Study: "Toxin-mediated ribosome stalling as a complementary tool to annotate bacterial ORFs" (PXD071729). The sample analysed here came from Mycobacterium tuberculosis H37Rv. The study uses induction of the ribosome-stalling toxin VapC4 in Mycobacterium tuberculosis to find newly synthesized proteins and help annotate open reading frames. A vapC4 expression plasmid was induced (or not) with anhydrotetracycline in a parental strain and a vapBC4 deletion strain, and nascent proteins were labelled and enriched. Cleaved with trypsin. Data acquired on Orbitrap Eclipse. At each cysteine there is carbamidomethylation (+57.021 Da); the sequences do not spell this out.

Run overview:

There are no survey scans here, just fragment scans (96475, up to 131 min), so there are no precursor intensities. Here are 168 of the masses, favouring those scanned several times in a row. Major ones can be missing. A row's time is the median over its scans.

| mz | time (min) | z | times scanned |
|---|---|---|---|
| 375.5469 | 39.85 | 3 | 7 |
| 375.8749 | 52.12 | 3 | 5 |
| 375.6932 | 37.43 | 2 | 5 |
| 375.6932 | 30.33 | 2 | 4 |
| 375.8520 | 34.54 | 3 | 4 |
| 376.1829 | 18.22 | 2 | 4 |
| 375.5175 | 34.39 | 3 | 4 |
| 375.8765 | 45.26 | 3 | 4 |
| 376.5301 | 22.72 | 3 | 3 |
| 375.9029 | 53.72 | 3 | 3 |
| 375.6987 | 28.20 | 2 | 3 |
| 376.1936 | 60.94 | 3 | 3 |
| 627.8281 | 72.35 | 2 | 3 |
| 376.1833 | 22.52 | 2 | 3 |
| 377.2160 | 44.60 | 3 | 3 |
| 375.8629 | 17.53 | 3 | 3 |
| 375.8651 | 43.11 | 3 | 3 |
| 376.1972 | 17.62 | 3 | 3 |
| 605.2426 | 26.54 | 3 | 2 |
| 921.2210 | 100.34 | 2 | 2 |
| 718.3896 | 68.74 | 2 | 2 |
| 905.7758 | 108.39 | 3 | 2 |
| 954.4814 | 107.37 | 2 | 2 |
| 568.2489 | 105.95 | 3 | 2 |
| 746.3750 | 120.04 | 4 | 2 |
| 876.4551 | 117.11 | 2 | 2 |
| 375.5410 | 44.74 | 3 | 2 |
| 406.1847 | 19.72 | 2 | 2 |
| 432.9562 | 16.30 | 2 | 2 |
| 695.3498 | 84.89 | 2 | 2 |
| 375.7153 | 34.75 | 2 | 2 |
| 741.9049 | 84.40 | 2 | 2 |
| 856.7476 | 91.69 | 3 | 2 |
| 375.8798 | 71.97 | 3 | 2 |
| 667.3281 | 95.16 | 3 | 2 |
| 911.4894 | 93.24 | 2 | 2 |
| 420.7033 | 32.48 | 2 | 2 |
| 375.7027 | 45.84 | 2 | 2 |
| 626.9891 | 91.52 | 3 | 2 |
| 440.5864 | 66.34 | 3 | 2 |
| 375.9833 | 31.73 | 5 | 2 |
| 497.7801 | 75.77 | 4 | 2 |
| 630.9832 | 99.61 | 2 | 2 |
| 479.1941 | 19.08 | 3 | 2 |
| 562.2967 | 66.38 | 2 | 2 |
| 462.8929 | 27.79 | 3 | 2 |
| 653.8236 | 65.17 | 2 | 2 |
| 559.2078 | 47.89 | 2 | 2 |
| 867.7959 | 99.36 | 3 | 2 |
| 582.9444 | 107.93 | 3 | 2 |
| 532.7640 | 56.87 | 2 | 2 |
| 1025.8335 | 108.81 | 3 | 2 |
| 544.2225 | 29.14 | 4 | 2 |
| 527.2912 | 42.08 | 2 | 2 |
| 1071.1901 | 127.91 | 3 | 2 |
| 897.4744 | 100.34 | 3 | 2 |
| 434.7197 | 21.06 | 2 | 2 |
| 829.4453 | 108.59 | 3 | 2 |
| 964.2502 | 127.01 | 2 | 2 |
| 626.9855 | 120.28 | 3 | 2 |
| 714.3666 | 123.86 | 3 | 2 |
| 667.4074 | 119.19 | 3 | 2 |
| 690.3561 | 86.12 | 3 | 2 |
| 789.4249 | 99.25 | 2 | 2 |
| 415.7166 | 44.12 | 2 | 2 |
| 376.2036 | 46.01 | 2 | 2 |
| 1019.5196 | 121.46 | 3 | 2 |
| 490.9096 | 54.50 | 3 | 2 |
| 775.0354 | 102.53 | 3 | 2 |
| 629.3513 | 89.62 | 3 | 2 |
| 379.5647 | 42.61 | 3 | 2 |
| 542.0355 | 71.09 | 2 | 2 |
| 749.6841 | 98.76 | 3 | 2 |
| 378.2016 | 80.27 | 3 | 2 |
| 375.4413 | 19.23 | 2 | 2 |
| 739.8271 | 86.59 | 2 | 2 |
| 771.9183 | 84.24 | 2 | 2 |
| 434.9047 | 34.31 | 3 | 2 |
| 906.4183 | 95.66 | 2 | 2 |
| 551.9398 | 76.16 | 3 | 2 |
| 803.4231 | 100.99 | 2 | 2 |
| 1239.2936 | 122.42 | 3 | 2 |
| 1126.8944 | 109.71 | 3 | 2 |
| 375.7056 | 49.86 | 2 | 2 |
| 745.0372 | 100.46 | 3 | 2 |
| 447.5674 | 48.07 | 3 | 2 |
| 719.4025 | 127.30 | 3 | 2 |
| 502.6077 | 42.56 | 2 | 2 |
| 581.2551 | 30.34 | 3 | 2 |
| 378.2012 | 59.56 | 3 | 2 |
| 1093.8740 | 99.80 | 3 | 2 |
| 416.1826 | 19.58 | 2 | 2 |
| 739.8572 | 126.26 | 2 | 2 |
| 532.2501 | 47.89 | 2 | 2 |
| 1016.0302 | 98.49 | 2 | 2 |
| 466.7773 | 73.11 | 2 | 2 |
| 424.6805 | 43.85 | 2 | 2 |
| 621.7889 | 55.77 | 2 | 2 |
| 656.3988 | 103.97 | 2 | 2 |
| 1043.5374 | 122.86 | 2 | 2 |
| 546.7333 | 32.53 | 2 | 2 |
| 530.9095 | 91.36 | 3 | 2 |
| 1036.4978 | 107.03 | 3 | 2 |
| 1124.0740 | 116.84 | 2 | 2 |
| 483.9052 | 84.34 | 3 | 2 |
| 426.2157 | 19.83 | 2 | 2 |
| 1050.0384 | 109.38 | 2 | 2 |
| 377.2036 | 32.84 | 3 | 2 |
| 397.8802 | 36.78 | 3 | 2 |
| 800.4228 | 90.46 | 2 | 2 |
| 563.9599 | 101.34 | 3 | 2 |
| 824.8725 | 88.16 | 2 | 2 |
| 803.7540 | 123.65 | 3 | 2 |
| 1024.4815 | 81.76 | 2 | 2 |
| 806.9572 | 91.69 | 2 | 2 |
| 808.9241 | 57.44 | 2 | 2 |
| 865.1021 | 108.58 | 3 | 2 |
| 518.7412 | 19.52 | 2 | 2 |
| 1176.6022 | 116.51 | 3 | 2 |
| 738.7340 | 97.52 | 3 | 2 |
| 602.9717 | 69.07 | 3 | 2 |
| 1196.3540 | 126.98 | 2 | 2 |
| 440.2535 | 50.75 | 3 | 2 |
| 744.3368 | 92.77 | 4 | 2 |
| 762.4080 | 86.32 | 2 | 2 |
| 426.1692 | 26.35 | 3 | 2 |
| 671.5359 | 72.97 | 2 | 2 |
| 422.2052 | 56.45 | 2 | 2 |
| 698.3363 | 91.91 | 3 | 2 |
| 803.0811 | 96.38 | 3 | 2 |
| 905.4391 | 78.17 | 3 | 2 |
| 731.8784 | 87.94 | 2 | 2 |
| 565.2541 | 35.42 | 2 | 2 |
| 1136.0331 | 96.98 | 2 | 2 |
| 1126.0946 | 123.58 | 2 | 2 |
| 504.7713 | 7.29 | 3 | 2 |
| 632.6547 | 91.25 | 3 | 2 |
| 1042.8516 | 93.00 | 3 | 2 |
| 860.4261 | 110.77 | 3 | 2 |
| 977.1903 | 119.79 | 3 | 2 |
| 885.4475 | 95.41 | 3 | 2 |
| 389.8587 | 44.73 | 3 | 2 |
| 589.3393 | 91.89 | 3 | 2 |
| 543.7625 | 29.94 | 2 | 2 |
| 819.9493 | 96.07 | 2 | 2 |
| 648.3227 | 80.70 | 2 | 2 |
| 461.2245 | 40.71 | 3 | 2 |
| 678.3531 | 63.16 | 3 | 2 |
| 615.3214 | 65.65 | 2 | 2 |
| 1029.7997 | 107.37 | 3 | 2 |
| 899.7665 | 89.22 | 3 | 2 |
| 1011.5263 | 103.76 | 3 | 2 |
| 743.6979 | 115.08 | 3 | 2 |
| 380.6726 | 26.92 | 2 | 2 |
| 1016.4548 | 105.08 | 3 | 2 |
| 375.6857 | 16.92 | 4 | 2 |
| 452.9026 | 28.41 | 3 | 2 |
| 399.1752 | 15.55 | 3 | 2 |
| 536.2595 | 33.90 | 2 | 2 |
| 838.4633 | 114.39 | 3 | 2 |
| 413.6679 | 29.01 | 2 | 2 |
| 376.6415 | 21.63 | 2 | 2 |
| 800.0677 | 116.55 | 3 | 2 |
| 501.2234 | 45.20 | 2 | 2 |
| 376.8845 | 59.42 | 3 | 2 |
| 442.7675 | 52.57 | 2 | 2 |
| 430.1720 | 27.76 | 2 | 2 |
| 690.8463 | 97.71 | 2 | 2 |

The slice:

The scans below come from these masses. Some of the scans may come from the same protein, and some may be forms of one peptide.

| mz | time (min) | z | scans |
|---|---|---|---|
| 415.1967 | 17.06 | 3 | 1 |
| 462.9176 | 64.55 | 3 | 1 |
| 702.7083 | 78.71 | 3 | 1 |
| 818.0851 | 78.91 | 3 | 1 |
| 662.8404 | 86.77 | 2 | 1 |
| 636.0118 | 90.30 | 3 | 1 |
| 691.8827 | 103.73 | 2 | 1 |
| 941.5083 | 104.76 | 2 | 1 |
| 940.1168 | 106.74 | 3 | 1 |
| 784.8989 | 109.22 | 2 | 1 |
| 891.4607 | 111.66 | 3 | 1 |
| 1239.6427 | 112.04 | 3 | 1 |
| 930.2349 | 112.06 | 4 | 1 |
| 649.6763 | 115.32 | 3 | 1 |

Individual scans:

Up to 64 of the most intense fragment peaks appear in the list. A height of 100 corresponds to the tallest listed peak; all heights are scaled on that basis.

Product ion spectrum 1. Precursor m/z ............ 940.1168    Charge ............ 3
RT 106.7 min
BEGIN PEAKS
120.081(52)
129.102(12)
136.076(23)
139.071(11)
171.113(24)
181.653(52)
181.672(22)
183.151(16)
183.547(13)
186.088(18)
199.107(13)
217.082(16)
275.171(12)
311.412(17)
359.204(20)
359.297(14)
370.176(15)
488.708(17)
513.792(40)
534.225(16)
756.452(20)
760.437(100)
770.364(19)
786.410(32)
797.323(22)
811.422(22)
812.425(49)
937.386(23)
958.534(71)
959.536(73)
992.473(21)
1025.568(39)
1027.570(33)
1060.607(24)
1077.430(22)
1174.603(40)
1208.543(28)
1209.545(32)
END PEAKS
ID: SFDHYFGTLSAVDGFDTPTPLFQQK (90%)
From: Phospholipase C C (plcC, P9WIB1)
Identified fragments: immonium F at 120.081, y1-18 at 129.102, immonium Y at 136.076, y2 at 275.171, y6 at 760.437, b6 at 797.323, b8-18 at 937.386, y8 at 958.534, y8 iso1 at 959.536, y10 at 1174.603, b22^2+ at 1208.543

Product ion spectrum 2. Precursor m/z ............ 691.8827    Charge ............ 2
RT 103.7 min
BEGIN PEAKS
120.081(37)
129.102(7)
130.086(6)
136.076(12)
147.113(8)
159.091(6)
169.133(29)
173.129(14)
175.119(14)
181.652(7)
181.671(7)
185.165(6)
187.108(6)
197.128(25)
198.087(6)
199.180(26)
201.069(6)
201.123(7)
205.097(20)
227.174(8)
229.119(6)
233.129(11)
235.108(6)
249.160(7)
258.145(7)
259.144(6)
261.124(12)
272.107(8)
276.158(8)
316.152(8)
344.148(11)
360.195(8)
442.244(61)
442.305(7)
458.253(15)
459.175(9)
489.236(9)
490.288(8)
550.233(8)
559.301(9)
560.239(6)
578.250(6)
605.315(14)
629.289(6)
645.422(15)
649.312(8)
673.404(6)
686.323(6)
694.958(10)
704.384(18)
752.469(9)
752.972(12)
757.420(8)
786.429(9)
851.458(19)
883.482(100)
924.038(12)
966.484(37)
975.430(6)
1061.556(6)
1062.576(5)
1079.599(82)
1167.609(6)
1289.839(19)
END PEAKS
ID: FGVPVPNLTPWR (99%)
From: Phospholipase C C (plcC, P9WIB1)
Identified fragments: immonium F at 120.081, immonium W at 159.091, y1 at 175.119, b2 at 205.097, y7^2+ at 442.244, y3 at 458.253, y4 at 559.301, y6 at 786.429, y7 at 883.482, y9-17 at 1062.576, y9 at 1079.599

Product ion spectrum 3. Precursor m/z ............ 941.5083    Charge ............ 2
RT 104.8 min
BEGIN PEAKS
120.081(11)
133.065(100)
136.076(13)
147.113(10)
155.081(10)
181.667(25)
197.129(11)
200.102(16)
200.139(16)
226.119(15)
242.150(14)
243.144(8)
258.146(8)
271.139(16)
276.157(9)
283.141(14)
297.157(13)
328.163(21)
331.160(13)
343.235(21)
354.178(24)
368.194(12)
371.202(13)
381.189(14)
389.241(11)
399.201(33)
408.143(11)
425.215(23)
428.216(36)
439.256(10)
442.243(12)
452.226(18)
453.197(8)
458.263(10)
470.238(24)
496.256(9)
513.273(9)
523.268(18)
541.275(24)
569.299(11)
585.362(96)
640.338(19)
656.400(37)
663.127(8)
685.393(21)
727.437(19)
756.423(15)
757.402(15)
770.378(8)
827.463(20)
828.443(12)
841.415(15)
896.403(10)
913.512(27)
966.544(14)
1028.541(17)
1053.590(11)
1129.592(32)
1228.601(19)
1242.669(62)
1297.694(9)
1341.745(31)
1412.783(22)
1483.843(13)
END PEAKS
ID: AAGAGAAAVLTDWAAPVIEK (99%)
From: Phospholipase C C (plcC, P9WIB1)
Identified fragments: y1 at 147.113, int. PV at 197.129, b3 at 200.102, int. AAV at 242.150, a4 at 243.144, y2-18 at 258.146, b4 at 271.139, y2 at 276.157, b5 at 328.163, a6 at 371.202, b6-18 at 381.189, y3 at 389.241, b6 at 399.201, int. PVIE at 439.256, a7 at 442.243, b7-18 at 452.226, b7 at 470.238, b8-18 at 523.268, b8 at 541.275, y5 at 585.362, b9 at 640.338, y6 at 656.400, y7 at 727.437, y8 at 913.512, y9 at 1028.541, y10 at 1129.592, y11 at 1242.669, y12 at 1341.745, y13 at 1412.783

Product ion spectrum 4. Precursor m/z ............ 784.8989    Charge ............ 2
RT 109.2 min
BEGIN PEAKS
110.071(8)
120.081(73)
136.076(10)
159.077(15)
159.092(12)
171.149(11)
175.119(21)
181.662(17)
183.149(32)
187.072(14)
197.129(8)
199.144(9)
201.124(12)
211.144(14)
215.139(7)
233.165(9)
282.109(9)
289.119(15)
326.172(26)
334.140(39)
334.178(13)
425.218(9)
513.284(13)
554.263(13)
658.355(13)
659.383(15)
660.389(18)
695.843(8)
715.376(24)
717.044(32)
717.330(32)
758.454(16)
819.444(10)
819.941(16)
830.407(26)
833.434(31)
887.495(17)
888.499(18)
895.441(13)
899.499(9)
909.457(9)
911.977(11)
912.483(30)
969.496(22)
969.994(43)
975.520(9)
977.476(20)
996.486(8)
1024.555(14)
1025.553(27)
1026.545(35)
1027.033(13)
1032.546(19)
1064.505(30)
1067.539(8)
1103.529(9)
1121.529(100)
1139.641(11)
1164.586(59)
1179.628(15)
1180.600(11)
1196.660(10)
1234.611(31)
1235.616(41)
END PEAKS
ID: YGIAPAYPWDFIR (99%)
From: Phospholipase C C (plcC, P9WIB1)
Identified fragments: immonium F at 120.081, immonium Y at 136.076, immonium W at 159.092, y1 at 175.119, b3 at 334.178, b8 at 833.434, y7 at 996.486, y8 at 1067.539, y9 at 1164.586, y10 at 1235.616
Looks chimeric with: DAFLGSFLYEYSR, charge 2, m/z 784.38; its peaks: b2 at 187.072, b3 at 334.140, y3 at 425.218, y6 at 830.407, y7 at 977.476, y8 at 1064.505, y9 at 1121.529, y10 at 1234.611

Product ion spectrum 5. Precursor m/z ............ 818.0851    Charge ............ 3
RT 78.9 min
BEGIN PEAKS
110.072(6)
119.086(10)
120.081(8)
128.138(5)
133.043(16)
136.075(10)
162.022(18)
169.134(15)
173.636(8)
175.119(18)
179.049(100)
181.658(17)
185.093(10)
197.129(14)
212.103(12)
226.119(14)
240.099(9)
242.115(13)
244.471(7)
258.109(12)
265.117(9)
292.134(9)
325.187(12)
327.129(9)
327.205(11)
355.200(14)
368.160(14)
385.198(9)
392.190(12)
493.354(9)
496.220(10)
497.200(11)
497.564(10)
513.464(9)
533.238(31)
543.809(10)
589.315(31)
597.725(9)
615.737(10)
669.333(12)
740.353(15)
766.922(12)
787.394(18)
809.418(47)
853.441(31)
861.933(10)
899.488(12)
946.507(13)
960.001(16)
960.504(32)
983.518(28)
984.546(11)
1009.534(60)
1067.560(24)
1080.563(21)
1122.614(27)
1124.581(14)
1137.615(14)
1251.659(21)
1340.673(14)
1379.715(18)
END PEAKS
ID: VPYPQTTPVQESGPARPIPSGIC via the M+1 peak (90%)
From: Phospholipase C C (plcC, P9WIB1)
Identified fragments: immonium C(cam) at 133.043, immonium Y at 136.075, a2 at 169.134, y1 at 179.049, b2 at 197.129, int. GPA at 226.119, int. SGP at 242.115, y2 at 292.134, int. PVQ at 325.187, int. IPSG at 355.200, y5 at 533.238, b6-17 at 669.333, b7 at 787.394, y8 at 899.488, b18^2+ at 960.001, b18^2+ iso1 at 960.504, b9 at 983.518, y10 at 1067.560, b21^2+ at 1080.563, y11 at 1124.581, y13 at 1340.673

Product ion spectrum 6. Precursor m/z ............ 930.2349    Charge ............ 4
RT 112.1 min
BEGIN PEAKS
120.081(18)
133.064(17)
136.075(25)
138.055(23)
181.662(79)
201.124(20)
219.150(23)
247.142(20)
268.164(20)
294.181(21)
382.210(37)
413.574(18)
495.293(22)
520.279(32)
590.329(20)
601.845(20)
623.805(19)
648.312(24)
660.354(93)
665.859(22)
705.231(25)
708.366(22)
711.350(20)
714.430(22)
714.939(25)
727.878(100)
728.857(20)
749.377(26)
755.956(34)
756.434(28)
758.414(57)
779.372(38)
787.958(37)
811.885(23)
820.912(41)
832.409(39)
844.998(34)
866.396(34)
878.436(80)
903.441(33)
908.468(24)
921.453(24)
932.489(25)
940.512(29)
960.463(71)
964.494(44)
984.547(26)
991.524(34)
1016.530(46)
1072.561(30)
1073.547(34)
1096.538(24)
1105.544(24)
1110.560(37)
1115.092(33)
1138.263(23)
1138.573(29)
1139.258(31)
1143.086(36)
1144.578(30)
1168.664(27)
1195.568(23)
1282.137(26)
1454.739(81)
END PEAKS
ID: AM[+15.9949]TSAGLIDIAPHQISSVAANVVPGLNLGAGDPMSGLR via the M+1 peak (60%)
From: Isoniazid-induced protein IniB (iniB, P9WJ97), if the peptide is right
Identified fragments: int. PGLN at 382.210, int. PGLNL at 495.293, b7 at 648.312, y6 at 660.354, y15^2+ at 727.878, y8 at 832.409, y9 at 903.441, y10 at 960.463, y11 at 1073.547, y15 at 1454.739

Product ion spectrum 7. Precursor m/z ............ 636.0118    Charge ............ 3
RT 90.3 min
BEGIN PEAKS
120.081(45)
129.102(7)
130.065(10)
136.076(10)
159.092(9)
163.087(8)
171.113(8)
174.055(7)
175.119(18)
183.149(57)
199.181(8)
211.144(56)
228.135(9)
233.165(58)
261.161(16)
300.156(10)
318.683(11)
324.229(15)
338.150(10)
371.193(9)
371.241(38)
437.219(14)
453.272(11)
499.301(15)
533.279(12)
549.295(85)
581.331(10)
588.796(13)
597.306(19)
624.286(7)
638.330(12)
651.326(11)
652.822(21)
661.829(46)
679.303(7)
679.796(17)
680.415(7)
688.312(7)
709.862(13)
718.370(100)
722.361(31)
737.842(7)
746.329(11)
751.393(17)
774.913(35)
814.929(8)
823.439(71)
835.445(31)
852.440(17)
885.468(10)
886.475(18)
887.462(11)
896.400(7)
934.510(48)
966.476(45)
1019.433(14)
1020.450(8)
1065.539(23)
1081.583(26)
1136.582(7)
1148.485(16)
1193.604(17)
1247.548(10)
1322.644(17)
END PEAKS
ID: LFPLIEQVNTDHQPVR (99%)
From: Antitoxin RelJ (relJ, P9WF25)
Identified fragments: immonium F at 120.081, y1 at 175.119, int. PL-28 at 183.149, int. PL at 211.144, int. QV at 228.135, a2 at 233.165, b2 at 261.161, y5^2+ at 318.683, int. PLI at 324.229, int. IEQ at 371.193, y3 at 371.241, int. PLIE at 453.272, y4 at 499.301, y9^2+ at 533.279, y14^3+ at 549.295, int. PLIEQ at 581.331, y10-17^2+ at 588.796, y10^2+ at 597.306, y11-18^2+ at 652.822, y11^2+ at 661.829, y12-17^2+ at 709.862, y12^2+ at 718.370, y6 at 751.393, y13^2+ at 774.913, y14-17^2+ at 814.929, y14^2+ at 823.439, y7 at 852.440, y8 at 966.476, y9 at 1065.539, y10 at 1193.604, y11 at 1322.644

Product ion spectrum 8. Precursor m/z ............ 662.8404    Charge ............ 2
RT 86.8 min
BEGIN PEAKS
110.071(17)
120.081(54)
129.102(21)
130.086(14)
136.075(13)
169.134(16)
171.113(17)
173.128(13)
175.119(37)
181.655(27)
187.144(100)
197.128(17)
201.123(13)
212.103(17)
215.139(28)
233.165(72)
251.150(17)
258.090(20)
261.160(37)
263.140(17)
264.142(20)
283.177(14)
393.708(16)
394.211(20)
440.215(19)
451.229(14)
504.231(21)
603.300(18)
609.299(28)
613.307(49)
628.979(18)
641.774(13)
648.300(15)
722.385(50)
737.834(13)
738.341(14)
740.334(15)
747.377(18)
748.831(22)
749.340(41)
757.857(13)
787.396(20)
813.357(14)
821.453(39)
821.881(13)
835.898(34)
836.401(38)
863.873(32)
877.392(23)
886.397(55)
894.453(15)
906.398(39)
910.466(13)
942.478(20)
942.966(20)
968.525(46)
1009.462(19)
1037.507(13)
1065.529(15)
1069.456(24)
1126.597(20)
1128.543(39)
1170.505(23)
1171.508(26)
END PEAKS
ID: VPCFVISPYSR (99%)
From: Phospholipase C C (plcC, P9WIB1) (or a close relative)
Identified fragments: immonium F at 120.081, immonium Y at 136.075, a2 at 169.134, y1 at 175.119, b2 at 197.128, b4 at 504.231, b5 at 603.300, y5 at 609.299, y10^2+ at 613.307, y6 at 722.385, y7 at 821.453, y8 at 968.525, y9 at 1128.543

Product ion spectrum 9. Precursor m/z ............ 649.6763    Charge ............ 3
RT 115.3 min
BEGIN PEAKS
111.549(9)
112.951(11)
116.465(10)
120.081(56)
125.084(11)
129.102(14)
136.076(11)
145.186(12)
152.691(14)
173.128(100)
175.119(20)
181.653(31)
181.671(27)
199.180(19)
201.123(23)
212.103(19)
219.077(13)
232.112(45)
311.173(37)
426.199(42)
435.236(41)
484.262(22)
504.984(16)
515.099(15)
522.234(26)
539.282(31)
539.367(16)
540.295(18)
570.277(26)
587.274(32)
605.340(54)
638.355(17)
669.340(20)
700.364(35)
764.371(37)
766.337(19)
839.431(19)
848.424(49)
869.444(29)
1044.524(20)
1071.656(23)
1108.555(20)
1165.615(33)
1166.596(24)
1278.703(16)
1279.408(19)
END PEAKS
ID: CVPNVVLGFLNEGLPYR (99%)
From: Phospholipase C C (plcC, P9WIB1)
Identified fragments: immonium F at 120.081, immonium Y at 136.076, y1 at 175.119, a2 at 232.112, int. VPN at 311.173, y3 at 435.236, b5 at 570.277, y5 at 605.340, b6 at 669.340, b8 at 839.431, y7 at 848.424, y10 at 1165.615, y11 at 1278.703

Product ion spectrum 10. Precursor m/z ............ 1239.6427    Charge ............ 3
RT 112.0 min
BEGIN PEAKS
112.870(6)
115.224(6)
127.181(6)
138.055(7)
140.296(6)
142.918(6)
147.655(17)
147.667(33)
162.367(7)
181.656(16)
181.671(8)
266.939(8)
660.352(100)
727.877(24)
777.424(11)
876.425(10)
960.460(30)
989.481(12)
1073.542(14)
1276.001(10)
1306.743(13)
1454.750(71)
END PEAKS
ID: AM[+15.9949]TSAGLIDIAPHQISSVAANVVPGLNLGAGDPMSGLR (60%)
From: Isoniazid-induced protein IniB (iniB, P9WJ97), if the peptide is right
Identified fragments: y6 at 660.352, y15^2+ at 727.877, b9 at 876.425, y10 at 960.460, y11 at 1073.542, y15 at 1454.750

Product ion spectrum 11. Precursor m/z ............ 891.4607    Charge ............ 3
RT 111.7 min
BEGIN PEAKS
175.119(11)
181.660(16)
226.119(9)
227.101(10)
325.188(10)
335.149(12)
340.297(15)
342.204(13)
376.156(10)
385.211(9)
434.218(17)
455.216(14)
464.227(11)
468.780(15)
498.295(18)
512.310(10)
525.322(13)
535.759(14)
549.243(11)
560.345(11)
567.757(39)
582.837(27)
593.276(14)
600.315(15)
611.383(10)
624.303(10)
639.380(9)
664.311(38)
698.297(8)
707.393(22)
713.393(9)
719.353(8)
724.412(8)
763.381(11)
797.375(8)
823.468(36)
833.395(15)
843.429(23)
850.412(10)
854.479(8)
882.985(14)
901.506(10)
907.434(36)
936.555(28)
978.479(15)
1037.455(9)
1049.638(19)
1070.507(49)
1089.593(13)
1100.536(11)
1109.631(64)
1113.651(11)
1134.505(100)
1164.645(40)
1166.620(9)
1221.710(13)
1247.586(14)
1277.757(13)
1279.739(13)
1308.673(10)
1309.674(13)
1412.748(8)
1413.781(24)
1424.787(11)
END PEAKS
ID: unidentified
Seems to contain ions of: ELRPDLVLLDLM[+15.9949]LPGM[+15.9949]NGIDVCR, charge 3, m/z 891.13; its peaks: y1 at 175.119, y2 at 335.149, y3 at 434.218, y4 at 549.243, y6 at 719.353, b7 at 823.468, y7 at 833.395, b8 at 936.555, y9 at 1037.455, b9 at 1049.638, y10 at 1134.505, y11 at 1247.586, b12 at 1424.787

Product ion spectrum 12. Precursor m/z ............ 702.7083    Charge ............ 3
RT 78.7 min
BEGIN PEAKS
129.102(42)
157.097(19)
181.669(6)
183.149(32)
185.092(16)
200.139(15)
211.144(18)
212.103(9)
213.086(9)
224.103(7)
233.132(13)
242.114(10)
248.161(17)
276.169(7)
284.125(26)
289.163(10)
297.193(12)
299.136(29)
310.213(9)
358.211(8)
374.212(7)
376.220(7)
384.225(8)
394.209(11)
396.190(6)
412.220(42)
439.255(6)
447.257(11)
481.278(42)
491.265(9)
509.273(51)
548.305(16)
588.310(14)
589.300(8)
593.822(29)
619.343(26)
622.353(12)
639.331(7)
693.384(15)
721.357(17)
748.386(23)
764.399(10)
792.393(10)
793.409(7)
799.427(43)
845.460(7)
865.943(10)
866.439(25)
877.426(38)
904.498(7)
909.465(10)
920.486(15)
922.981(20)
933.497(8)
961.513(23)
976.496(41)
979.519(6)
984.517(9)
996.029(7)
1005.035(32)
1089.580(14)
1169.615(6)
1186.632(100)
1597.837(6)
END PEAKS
ID: PSGGPLPDAKPLVEEATAQTK (90%)
Identified fragments: y1-18 at 129.102, a2 at 157.097, int. PL-28 at 183.149, b2 at 185.092, int. AK at 200.139, int. PL at 211.144, int. GGP at 212.103, int. PD at 213.086, b3-18 at 224.103, b3 at 242.114, y2 at 248.161, int. PDA at 284.125, int. AKP at 297.193, b4 at 299.136, int. PLV at 310.213, y3-18 at 358.211, y3 at 376.220, b5 at 396.190, int. PDAK at 412.220, int. PLVE at 439.255, y4 at 447.257, a6 at 481.278, b6-18 at 491.265, b6 at 509.273, y5 at 548.305, b7-18 at 588.310, y11^2+ at 593.822, y6 at 619.343, int. PLPDAK at 622.353, y13^2+ at 693.384, b8 at 721.357, y7 at 748.386, a9 at 764.399, b9 at 792.393, y15^2+ at 799.427, y8 at 877.426, y17^2+ at 904.498, b10 at 920.486, y19^2+ at 961.513, y9 at 976.496, y20-18^2+ at 996.029, y20^2+ at 1005.035, y10 at 1089.580, y11-17 at 1169.615, y11 at 1186.632, y15 at 1597.837

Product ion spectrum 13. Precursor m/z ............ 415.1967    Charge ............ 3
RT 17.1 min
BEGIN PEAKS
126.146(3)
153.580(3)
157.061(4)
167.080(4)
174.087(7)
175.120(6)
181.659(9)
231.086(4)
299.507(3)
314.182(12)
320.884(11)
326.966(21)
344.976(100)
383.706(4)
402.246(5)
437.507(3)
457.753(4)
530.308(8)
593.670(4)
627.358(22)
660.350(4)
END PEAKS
ID: unassigned

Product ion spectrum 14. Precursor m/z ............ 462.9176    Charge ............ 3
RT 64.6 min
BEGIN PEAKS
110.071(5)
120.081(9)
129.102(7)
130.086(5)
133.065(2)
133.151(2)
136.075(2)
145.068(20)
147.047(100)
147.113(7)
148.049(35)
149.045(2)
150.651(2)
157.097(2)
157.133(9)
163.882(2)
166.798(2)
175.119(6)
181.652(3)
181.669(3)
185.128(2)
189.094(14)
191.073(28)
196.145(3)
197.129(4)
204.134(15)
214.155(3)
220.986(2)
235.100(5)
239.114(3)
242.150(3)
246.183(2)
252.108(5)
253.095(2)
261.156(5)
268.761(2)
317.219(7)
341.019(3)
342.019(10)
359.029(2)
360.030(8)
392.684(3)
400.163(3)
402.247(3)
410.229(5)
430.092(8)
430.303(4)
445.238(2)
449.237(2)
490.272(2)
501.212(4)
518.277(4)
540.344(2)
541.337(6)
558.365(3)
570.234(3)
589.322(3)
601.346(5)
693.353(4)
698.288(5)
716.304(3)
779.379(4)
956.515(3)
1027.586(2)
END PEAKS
ID: FDHTSQLQLIGK (99%)
From: Phospholipase C C (plcC, P9WIB1)
Identified fragments: immonium H at 110.071, immonium F at 120.081, y1-18 at 129.102, y1-17 at 130.086, y1 at 147.113, y2 at 204.134, y3 at 317.219, b3 at 400.163, y4 at 430.303, b4 at 501.212, y5-17 at 541.337, y5 at 558.365, b5-18 at 570.234, b6-18 at 698.288, b6 at 716.304

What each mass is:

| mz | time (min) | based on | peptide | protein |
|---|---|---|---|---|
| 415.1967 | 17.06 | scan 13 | unlabelled | - |
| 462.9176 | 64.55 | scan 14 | FDHTSQLQLIGK | plcC |
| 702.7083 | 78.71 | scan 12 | PSGGPLPDAKPLVEEATAQTK | - |
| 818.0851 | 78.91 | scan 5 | VPYPQTTPVQESGPARPIPSGIC via the M+1 peak | plcC |
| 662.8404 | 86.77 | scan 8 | VPCFVISPYSR | plcC (or a close relative) |
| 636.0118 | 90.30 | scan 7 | LFPLIEQVNTDHQPVR | relJ |
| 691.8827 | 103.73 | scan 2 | FGVPVPNLTPWR | plcC |
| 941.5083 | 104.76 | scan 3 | AAGAGAAAVLTDWAAPVIEK | plcC |
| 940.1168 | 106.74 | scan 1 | SFDHYFGTLSAVDGFDTPTPLFQQK | plcC |
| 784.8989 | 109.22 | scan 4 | YGIAPAYPWDFIR | plcC |
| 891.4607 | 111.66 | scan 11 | unlabelled | - |
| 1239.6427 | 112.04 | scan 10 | AM[+15.9949]TSAGLIDIAPHQISSVAANVVPGLNLGAGDPMSGLR (uncertain) | iniB, if the peptide is right |
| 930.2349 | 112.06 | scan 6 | AM[+15.9949]TSAGLIDIAPHQISSVAANVVPGLNLGAGDPMSGLR via the M+1 peak (uncertain) | iniB, if the peptide is right |
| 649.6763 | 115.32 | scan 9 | CVPNVVLGFLNEGLPYR | plcC |

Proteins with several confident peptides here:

- Scans 1, 2, 3, 4, 5, 8, 9 and 14: 8 peptides of Phospholipase C C (plcC, P9WIB1). These scans cover residues 19-38, 64-88, 280-292, 398-408, 417-428, 430-441 and 478-517 of its 517 residues. 1 of the peptides could also come from a close relative.